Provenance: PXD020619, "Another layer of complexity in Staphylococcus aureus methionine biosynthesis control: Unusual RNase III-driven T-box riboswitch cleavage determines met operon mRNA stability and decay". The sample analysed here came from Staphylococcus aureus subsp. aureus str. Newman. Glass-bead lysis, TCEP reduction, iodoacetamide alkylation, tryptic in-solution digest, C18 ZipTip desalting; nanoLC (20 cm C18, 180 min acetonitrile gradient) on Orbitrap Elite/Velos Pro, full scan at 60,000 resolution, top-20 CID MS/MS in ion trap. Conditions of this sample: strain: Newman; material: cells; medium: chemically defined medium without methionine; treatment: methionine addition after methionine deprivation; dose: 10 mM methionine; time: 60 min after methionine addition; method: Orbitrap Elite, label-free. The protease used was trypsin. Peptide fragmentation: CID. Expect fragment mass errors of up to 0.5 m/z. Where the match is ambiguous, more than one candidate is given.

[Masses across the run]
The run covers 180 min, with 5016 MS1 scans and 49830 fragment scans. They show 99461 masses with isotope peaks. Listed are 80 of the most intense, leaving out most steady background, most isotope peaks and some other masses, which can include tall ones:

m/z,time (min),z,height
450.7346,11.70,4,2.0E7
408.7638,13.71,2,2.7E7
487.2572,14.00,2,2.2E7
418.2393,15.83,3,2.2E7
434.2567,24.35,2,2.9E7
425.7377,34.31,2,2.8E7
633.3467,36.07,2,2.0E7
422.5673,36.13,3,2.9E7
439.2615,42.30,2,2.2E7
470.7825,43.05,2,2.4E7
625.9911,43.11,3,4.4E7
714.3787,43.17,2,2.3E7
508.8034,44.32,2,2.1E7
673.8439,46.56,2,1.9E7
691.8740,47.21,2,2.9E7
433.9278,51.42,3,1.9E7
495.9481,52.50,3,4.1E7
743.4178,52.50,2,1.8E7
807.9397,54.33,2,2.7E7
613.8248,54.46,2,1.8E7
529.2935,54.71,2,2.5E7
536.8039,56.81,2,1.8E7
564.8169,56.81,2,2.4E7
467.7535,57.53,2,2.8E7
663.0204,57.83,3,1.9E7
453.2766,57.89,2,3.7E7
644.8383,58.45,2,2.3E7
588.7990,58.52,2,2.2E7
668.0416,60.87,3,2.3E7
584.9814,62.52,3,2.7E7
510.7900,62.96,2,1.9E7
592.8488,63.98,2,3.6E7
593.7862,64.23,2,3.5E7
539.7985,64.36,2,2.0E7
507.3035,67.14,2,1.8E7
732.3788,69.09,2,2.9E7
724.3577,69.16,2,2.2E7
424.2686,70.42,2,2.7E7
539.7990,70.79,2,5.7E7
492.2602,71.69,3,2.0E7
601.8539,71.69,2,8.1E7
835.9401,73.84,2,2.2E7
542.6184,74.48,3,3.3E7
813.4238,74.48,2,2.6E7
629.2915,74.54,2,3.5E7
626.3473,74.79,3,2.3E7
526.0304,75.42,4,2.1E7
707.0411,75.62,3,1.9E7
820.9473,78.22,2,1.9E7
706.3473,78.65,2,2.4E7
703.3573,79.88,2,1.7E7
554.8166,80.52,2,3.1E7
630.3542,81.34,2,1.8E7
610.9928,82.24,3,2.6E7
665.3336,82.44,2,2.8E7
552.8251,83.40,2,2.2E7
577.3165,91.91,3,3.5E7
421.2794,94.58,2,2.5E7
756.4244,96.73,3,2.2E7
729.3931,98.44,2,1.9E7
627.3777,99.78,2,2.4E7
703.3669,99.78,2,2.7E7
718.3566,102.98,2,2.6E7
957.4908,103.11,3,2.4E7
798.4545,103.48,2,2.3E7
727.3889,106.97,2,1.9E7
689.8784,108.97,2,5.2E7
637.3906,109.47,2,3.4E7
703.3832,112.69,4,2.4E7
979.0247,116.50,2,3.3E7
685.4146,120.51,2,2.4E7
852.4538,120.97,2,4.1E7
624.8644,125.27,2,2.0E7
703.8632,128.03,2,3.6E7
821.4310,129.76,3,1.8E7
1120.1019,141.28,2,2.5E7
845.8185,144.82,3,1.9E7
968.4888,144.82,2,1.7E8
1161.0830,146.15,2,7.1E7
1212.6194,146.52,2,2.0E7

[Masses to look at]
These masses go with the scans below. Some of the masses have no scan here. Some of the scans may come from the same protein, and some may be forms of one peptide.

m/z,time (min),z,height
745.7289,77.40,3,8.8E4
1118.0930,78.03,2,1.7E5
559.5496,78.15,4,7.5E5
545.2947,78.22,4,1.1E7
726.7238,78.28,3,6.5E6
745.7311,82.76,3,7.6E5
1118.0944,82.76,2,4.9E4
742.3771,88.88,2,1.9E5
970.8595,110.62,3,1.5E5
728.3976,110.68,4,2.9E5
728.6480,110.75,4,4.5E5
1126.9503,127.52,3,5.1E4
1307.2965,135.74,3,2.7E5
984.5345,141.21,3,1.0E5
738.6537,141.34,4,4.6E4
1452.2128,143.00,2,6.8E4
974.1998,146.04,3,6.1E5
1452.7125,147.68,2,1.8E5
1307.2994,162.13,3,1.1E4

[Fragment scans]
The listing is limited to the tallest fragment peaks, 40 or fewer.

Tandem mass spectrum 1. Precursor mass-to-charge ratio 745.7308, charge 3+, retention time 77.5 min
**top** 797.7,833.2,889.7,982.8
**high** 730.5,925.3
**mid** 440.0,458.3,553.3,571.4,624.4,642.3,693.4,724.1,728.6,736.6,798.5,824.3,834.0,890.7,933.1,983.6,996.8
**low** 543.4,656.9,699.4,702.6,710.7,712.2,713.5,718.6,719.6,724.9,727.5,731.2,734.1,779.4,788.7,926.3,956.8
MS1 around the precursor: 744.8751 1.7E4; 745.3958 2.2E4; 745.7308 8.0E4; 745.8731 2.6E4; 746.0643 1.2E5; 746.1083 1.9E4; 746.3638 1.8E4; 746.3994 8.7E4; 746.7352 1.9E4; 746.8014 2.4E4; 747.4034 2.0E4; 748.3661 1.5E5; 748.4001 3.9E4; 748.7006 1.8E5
Possible identities:
1) TGIDALAPALGSVH[+57.0215]GPYKGEPK: unlikely, 20%
2) TGIDALAPALGSVHGPYK[+57.0215]GEPK: unlikely, 10%
Same sequence; the site is what is uncertain.
Matched peaks, taking the likeliest candidate:
656.9: y12²⁺
713.5: y13²⁺ +L
797.7: y15²⁺ +PA
833.2: y16²⁺ +A
889.7: y17²⁺ +L
925.3: y18²⁺ +A
982.8: y19²⁺ +D
458.3: b5
571.4: b6 +L
642.3: b7 +A
624.4: b7-H2O

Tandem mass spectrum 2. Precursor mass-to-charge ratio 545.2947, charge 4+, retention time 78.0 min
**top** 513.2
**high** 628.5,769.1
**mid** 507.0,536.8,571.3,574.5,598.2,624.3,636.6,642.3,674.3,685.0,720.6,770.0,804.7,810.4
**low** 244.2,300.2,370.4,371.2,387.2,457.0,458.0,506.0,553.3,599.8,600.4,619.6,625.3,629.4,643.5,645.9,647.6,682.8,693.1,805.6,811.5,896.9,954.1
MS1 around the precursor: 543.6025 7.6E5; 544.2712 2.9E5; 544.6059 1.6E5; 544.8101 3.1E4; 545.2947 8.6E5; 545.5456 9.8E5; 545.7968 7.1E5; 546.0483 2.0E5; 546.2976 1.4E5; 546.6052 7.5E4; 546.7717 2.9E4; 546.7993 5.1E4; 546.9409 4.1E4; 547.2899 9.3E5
Possible identities:
1) TGIDALAPALGSVHGPYKGEPK: confident, 99%
Matched peaks:
599.8: y11²⁺
628.5: y12²⁺ +G
685.0: y13²⁺ +L
769.1: y15²⁺ +PA
513.2: y15³⁺
804.7: y16²⁺ +A
536.8: y16³⁺
598.2: y18³⁺ +AL
954.1: y19²⁺ +D
636.6: y19³⁺
674.3: y20³⁺ +I
387.2: b4
571.3: b6 +AL
642.3: b7 +A
810.4: b9 +PA
553.3: b6-H2O
624.3: b7-H2O
507.0: y9²⁺ or y15-H2O³⁺
625.3: b7-H2O M+1
643.5: b7 M+1
811.5: b9 M+1

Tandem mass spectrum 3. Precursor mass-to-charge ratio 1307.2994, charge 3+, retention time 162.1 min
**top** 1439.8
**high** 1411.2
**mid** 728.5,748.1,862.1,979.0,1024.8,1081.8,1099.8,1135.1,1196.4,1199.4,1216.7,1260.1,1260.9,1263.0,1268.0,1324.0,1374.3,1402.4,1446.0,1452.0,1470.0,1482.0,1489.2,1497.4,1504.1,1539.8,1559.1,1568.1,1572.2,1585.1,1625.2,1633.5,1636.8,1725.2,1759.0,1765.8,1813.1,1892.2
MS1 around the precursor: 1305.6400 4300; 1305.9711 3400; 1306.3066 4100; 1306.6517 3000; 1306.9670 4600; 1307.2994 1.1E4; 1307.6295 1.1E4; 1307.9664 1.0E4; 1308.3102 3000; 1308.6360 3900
Possible identities:
1) GVSVEAELGTVGGQEDDVVADGIIYADPKEC[+57.0215]Q[+0.9840]ELVEK: possible, 45%
2) GVSVEAELGTVGGQ[+0.9840]EDDVVADGIIYADPKEC[+57.0215]QELVEK: unlikely, 25%
Same sequence; the site is what is uncertain.
Matched peaks, taking the likeliest candidate:
862.1: y14²⁺
1196.4: y21²⁺
1411.2: y25²⁺
1439.8: y26²⁺ +G
1489.2: y27²⁺ +V
1539.8: y28²⁺ +T
1568.1: y29²⁺ +G
1625.2: y30²⁺ +L
1725.2: y32²⁺ +AE
1099.8: b23²⁺
728.5: y6-H2O
1402.4: y25-H2O²⁺

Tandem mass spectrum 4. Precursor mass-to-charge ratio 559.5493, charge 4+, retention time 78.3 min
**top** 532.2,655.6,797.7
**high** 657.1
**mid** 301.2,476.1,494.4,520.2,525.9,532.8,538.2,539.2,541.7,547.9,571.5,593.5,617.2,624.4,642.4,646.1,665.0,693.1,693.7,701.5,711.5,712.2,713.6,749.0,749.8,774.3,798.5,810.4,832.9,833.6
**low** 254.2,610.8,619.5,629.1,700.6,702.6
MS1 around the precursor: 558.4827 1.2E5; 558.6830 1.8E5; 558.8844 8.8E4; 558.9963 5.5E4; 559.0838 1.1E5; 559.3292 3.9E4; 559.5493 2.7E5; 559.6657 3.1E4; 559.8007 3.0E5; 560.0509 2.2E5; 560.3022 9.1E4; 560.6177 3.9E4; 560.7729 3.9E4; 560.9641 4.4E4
Possible identities:
1) TGIDALAPALGSVH[+57.0215]GPYKGEPK: possible, 40%
2) TGIDALAPALGSVHGPYK[+57.0215]GEPK: unlikely, 20%
3) TGIDALAPALGSVHGPYKGEPK[+57.0215]: unlikely, 5%
4) TGIDALAPALGSVHGPYKGE[+57.0215]PK: unlikely, 5%
Same sequence; the site is what is uncertain.
Matched peaks, taking the likeliest candidate:
657.1: y12²⁺
713.6: y13²⁺ +L
797.7: y15²⁺ +PA
532.2: y15³⁺
832.9: y16²⁺ +A
593.5: y17³⁺ +L
617.2: y18³⁺ +A
655.6: y19³⁺ +D
712.2: y21³⁺ +GI
571.5: b6
642.4: b7 +A
810.4: b9 +PA
665.0: b20³⁺
254.2: b3-H2O
624.4: b7-H2O
711.5: a8

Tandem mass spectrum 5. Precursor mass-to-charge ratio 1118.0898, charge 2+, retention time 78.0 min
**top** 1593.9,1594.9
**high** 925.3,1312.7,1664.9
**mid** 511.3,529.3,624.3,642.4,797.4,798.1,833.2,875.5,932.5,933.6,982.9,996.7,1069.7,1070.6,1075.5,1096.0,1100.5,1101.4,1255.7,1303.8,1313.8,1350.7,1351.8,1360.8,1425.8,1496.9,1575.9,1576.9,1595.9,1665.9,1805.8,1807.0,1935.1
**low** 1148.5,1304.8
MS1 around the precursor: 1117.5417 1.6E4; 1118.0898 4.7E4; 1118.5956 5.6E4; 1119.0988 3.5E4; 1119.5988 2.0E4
Against scan 2, the neutral mass is about 57.02 Da heavier. Shared peaks include that scan's b7. Shifted by that mass, divided by the ion's charge: scan 2's y15²⁺ to 797.4, y16²⁺ to 833.2, y19²⁺ to 982.9.
Possible identities:
1) TGIDALAPALGSVHGPYK[+57.0215]GEPK: possible, 55%
2) TGIDALAPALGSVHGPYKGE[+57.0215]PK: unlikely, 10%
Same sequence; the site is what is uncertain.
Matched peaks, taking the likeliest candidate:
875.5: y7
932.5: y8 +G
1069.7: y9 +H
1255.7: y11 +SV
1312.7: y12 +G
1425.8: y13 +L
1496.9: y14 +A
1593.9: y15 +P
797.4: y15²⁺
1664.9: y16 +A
833.2: y16²⁺
925.3: y18²⁺ +AL
982.9: y19²⁺ +D
642.4: b7
1303.8: b14
1360.8: b15 +G
996.7: b20²⁺
1575.9: y15-H2O
624.3: b7-H2O
933.6: y8 M+1
1070.6: y9 M+1
1304.8: b14 M+1
1313.8: y12 M+1
1594.9: y15 M+1
1665.9: y16 M+1

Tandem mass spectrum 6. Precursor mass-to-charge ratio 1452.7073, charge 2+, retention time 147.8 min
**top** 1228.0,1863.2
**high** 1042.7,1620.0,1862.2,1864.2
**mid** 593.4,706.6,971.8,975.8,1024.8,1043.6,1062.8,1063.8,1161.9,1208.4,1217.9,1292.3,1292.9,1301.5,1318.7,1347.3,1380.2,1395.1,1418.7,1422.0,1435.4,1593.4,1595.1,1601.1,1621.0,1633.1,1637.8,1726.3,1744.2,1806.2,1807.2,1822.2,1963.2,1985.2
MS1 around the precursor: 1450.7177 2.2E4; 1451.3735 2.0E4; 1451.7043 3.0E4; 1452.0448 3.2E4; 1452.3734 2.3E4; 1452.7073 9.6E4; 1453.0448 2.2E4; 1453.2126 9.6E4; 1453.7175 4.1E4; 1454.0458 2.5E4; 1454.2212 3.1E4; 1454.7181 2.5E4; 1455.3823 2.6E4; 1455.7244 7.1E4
Possible identities:
1) GVSVEAELGTVGGQ[+0.9840]EDDVVADGIIYADPK: likely, 80%
Matched peaks:
593.4: y5
706.6: y6 +I
1062.8: y10
1161.9: y11 +V
1620.0: y15
1806.2: y17 +GQ[+0.9840]
1863.2: y18 +G
1042.7: b11
1744.2: b18
1208.4: y24-H2O²⁺
1024.8: b11-H2O
1043.6: b11 M+1
1621.0: y15 M+1
1807.2: y17 M+1
1864.2: y18 M+1

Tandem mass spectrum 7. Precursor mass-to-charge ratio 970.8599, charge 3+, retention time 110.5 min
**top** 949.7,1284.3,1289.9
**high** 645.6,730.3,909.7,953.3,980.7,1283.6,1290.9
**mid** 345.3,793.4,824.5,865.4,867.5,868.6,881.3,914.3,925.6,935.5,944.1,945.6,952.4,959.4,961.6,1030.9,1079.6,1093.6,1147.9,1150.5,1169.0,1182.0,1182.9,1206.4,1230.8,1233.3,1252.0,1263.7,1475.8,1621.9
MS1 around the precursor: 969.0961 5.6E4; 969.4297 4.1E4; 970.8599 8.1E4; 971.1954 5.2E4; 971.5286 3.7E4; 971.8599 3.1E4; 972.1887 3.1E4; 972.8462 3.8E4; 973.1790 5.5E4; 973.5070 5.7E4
Possible identities:
1) LGFKEM[+15.9949]EEIGLSTGLPLVLHGGTGIPTK: probable, 90%
Matched peaks:
345.3: y3 +PTK
867.5: y9
980.7: y10 +L
1079.6: y11 +V
1289.9: y13 +PL
645.6: y13²⁺
824.5: y17²⁺
881.3: y18²⁺ +L
909.7: y19²⁺ +G
1030.9: y21²⁺ +EI
1169.0: y23²⁺ +M[+15.9949]E
1233.3: y24²⁺ +E
865.4: y25³⁺ +K
914.3: y26³⁺ +F
1093.6: b9
1150.5: b10 +G
1263.7: b11 +L
1621.9: b15
1283.6: b25²⁺
952.4: a8
730.3: y8 or y15²⁺
868.6: y9 M+1
1290.9: y13 M+1

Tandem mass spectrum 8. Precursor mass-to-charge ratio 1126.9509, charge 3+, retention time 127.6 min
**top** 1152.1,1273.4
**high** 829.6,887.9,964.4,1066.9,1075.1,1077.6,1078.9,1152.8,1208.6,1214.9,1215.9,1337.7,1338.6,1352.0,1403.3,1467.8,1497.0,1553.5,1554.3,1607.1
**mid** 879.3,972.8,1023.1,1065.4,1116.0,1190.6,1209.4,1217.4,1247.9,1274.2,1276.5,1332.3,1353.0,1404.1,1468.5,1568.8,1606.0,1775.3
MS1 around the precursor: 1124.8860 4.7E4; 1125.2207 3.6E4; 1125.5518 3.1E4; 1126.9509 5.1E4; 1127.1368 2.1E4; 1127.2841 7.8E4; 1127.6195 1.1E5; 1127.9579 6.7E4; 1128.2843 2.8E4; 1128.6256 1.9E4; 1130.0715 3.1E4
Possible identities:
1) LGFKEMEEIGLSTGLPLVLHGGTGIPTKDIQK: probable, 90%
Matched peaks:
829.6: y7
1214.9: y12
1352.0: y13 +H
887.9: y17²⁺
972.8: y19²⁺ +GL
1023.1: y20²⁺ +T
1066.9: y21²⁺ +S
1152.1: y23²⁺ +GL
1208.6: y24²⁺ +I
1337.7: y26²⁺ +EE
1467.8: y28²⁺ +EM
964.4: b8
1077.6: b9 +I
1247.9: b11 +GL
1606.0: b15
1190.6: b23²⁺
1215.9: y12 M+1
1353.0: y13 M+1
1607.1: b15 M+1

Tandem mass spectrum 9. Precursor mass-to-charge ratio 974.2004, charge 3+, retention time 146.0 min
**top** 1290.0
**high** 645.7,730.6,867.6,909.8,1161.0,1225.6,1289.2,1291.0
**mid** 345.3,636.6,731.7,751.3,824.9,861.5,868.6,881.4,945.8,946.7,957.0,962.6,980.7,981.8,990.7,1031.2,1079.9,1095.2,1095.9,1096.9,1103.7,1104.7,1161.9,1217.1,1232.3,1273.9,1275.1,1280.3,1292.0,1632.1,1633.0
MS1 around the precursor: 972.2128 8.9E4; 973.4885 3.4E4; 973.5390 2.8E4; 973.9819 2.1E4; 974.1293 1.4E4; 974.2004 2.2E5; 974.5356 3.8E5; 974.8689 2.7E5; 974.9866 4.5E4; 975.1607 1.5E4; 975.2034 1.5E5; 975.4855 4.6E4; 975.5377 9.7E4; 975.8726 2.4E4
Relative to scan 7, this peptide measures about 10.02 Da heavier. Shared peaks include that scan's y9, y10, y11, y13, y13²⁺, y17²⁺, y18²⁺ and y19²⁺. Moved by the same mass: scan 7's b9 to 1103.7, b11 to 1273.9, b15 to 1632.1.
Possible identities:
1) [+26.0157]-LGFKEMEEIGLSTGLPLVLHGGTGIPTK: probable, 85%
Matched peaks:
345.3: y3 +PTK
867.6: y9
980.7: y10 +L
1079.9: y11 +V
1290.0: y13 +PL
645.7: y13²⁺
824.9: y17²⁺
881.4: y18²⁺ +L
909.8: y19²⁺ +G
1095.2: y22²⁺ +EEI
1161.0: y23²⁺ +M
1225.6: y24²⁺ +E
861.5: b7
990.7: b8 +E
1103.7: b9 +I
1273.9: b11 +GL
1632.1: b15
1232.3: b24²⁺
751.3: b14-H2O²⁺
730.6: y8 or y15²⁺
1289.2: b25²⁺ or y25²⁺
868.6: y9 M+1
981.8: y10 M+1
1104.7: b9 M+1
1275.1: b11 M+1
1291.0: y13 M+1
1633.0: b15 M+1

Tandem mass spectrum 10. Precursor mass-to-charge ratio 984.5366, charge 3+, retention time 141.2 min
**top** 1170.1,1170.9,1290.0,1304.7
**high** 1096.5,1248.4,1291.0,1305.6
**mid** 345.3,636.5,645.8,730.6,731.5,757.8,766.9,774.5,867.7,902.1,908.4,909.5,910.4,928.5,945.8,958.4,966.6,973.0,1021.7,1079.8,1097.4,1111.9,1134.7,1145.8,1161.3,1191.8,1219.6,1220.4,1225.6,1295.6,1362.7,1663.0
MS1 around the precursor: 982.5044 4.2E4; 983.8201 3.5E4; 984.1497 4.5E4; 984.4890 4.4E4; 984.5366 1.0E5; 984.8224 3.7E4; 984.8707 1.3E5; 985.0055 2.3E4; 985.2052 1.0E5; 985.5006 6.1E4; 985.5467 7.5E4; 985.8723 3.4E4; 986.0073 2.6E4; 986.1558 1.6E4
Possible identities:
1) [+57.0215]-LGFKEMEEIGLSTGLPLVLHGGTGIPTK: unlikely, 35%
Matched peaks:
345.3: y3 +PTK
867.7: y9
1079.8: y11 +VL
1290.0: y13 +PL
645.8: y13²⁺
774.5: y23³⁺
1225.6: y24²⁺ +E
1362.7: y26²⁺ +FK
1134.7: b9
1191.8: b10 +G
1663.0: b15
1111.9: b20²⁺
1219.6: b23²⁺ +GGT
1295.6: b25-H2O²⁺
730.6: y8 or y15²⁺
1021.7: b8 or y21-H2O²⁺
1304.7: b25²⁺ or b11
1291.0: y13 M+1

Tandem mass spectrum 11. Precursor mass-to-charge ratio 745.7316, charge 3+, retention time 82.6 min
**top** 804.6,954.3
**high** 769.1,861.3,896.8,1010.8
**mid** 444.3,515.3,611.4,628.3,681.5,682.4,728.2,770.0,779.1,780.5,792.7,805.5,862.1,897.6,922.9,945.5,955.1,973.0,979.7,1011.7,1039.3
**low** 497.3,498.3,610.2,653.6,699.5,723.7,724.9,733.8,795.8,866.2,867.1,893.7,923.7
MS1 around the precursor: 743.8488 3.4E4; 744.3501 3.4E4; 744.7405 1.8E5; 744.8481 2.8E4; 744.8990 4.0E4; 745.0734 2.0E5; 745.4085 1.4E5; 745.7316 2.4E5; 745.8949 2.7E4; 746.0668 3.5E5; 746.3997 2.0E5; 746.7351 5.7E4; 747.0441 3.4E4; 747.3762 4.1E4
Possible identities: no confident match

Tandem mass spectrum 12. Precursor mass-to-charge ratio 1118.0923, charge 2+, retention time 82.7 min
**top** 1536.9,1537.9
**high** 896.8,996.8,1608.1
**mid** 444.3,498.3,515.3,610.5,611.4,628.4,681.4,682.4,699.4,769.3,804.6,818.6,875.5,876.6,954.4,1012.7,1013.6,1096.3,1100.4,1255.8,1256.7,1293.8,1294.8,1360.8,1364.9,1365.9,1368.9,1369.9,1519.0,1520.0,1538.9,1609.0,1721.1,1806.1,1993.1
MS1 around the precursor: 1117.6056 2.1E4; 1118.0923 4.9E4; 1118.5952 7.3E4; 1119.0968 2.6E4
Against scan 2, this peptide measures about 57.02 Da heavier. The peaks in common include scan 2's y15²⁺, y16²⁺ and y19²⁺. Shifted by that mass: scan 2's b4 to 444.3, b6 to 628.4, b7 to 699.4.
Possible identities:
1) [+57.0215]-TGIDALAPALGSVHGPYKGEPK: likely, 65%
Matched peaks:
818.6: y7
875.5: y8 +G
1012.7: y9 +H
1255.8: y12 +GSV
1368.9: y13 +L
1536.9: y15 +PA
769.3: y15²⁺
1608.1: y16 +A
804.6: y16²⁺
1721.1: y17 +L
896.8: y18²⁺ +A
954.4: y19²⁺ +D
444.3: b4
515.3: b5 +A
628.4: b6 +L
699.4: b7 +A
1360.8: b14
1806.1: b18
996.8: b20²⁺ +GE
1519.0: y15-H2O
498.3: b5-NH3
610.5: b6-H2O
611.4: b6-NH3
681.4: b7-H2O
682.4: b7-NH3
876.6: y8 M+1
1013.6: y9 M+1
1256.7: y12 M+1
1369.9: y13 M+1
1537.9: y15 M+1
1609.0: y16 M+1

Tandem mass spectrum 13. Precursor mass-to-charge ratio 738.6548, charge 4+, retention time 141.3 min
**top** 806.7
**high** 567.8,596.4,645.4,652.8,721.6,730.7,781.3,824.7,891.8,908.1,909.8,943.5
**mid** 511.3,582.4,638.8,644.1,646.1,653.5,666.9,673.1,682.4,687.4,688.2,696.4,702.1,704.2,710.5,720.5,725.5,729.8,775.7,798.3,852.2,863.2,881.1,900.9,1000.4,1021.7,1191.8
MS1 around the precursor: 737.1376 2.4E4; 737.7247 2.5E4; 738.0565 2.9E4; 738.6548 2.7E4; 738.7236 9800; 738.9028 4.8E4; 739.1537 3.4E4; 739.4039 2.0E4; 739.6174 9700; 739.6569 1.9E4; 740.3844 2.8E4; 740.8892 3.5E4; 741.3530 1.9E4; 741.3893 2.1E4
Possible identities: unknown

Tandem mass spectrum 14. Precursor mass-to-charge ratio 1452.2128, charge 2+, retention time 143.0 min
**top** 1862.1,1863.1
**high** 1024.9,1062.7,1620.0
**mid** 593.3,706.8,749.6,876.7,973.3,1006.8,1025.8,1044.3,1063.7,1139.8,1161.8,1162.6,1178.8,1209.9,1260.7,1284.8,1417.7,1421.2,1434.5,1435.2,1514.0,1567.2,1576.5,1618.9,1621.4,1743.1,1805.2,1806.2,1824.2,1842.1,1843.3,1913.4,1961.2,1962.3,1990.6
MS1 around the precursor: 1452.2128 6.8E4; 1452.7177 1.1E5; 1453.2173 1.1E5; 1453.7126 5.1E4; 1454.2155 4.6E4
Possible identities:
1) GVSVEAELGTVGGQEDDVVADGIIYADPK: probable, 90%
Matched peaks:
593.3: y5
706.8: y6 +I
876.7: y8 +GI
1062.7: y10 +AD
1161.8: y11 +V
1260.7: y12 +V
1620.0: y15 +EDD
1805.2: y17 +GQ
1862.1: y18 +G
1961.2: y19 +V
1284.8: b14
1743.1: b18
1842.1: b19 +V
1024.9: b11-H2O
1139.8: b13-NH3
1824.2: b19-H2O
1025.8: b11-H2O M+1
1806.2: y17 M+1
1863.1: y18 M+1
1962.3: y19 M+1

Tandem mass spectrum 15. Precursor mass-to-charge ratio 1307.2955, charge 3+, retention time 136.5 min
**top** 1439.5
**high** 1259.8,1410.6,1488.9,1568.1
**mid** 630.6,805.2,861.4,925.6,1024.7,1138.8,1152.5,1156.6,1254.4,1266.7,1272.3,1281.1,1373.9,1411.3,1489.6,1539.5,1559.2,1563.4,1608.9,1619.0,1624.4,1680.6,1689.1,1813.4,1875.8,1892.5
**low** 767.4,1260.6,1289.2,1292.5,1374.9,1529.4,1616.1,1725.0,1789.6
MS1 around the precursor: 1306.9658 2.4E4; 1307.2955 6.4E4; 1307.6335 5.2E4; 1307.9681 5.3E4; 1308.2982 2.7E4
Possible identities:
1) GVSVEAELGTVGGQ[+0.9840]EDDVVADGIIYADPKEC[+57.0215]QELVEK: unlikely, 35%
2) GVSVEAELGTVGGQEDDVVADGIIYADPKEC[+57.0215]QELVEK with an M+1 precursor: unlikely, 35%
The extra dalton could be deamidation or an isotope peak.
Matched peaks, taking the likeliest candidate:
1259.8: y10
630.6: y10²⁺
1608.9: y13 +YAD
805.2: y13²⁺
861.4: y14²⁺ +I
1138.8: y20²⁺
1411.3: y25²⁺
1439.5: y26²⁺ +G
1488.9: y27²⁺ +V
1539.5: y28²⁺ +T
1568.1: y29²⁺ +G
1689.1: y31²⁺ +EL
1725.0: y32²⁺ +A
1789.6: y33²⁺ +E
1373.9: y24-H2O²⁺
1559.2: y29-H2O²⁺
1680.6: y31-H2O²⁺
767.4: b8-H2O
925.6: b10-H2O
1024.7: b11-H2O
1260.6: y10 M+1

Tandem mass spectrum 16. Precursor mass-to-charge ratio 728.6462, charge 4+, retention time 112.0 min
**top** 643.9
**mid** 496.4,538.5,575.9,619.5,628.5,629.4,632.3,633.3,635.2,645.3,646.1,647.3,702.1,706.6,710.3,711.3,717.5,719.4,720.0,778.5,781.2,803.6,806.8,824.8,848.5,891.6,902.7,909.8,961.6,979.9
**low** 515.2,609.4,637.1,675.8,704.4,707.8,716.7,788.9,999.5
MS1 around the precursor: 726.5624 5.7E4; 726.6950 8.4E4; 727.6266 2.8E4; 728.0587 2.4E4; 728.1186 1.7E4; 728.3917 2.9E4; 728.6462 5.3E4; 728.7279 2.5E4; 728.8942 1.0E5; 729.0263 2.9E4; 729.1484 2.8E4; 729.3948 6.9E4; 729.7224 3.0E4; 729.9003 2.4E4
Possible identities:
1) LGFKEM[+15.9949]EEIGLSTGLPLVLHGGTGIPTK with an M+1 precursor: probable, 85%
Matched peaks:
702.1: y14²⁺
781.2: y16²⁺ +TG
824.8: y17²⁺ +S
909.8: y19²⁺ +GL
575.9: b10²⁺
704.4: b6-H2O

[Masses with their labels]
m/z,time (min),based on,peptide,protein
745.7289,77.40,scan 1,TGIDALAPALGSVH[+57.0215]GPYKGEPK (only a guess),"fba, if the peptide is right"
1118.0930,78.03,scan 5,TGIDALAPALGSVHGPYK[+57.0215]GEPK (uncertain),"fba, if the peptide is right"
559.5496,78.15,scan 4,TGIDALAPALGSVH[+57.0215]GPYKGEPK (only a guess),"fba, if the peptide is right"
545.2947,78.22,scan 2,TGIDALAPALGSVHGPYKGEPK,fba
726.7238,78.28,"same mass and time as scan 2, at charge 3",TGIDALAPALGSVHGPYKGEPK,fba
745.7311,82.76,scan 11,unlabelled,-
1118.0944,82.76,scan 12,[+57.0215]-TGIDALAPALGSVHGPYKGEPK (uncertain),"fba, if the peptide is right"
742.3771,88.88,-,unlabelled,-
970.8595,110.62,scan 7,LGFKEM[+15.9949]EEIGLSTGLPLVLHGGTGIPTK,fba
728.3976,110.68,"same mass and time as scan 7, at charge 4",LGFKEM[+15.9949]EEIGLSTGLPLVLHGGTGIPTK,fba
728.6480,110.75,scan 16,LGFKEM[+15.9949]EEIGLSTGLPLVLHGGTGIPTK with an M+1 precursor,fba
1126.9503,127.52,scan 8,LGFKEMEEIGLSTGLPLVLHGGTGIPTKDIQK,fba
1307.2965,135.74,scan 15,GVSVEAELGTVGGQ[+0.9840]EDDVVADGIIYADPKEC[+57.0215]QELVEK (only a guess),"fba, if the peptide is right"
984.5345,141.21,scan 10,[+57.0215]-LGFKEMEEIGLSTGLPLVLHGGTGIPTK (only a guess),"fba, if the peptide is right"
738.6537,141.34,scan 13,unlabelled,-
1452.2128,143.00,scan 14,GVSVEAELGTVGGQEDDVVADGIIYADPK,fba
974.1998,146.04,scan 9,[+26.0157]-LGFKEMEEIGLSTGLPLVLHGGTGIPTK,fba
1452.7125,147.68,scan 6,GVSVEAELGTVGGQ[+0.9840]EDDVVADGIIYADPK (uncertain),"fba, if the peptide is right"
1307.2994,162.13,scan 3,GVSVEAELGTVGGQEDDVVADGIIYADPKEC[+57.0215]Q[+0.9840]ELVEK (only a guess),"fba, if the peptide is right"

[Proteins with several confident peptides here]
- Scans 2, 7, 8, 9, 14 and 16: 4 peptides of Fructose-bisphosphate aldolase (fba, P67477). These scans cover residues 131-159 and 168-221 of its 286 residues. Scans 1, 3, 4, 5, 6, 10, 12 and 15 may belong here too.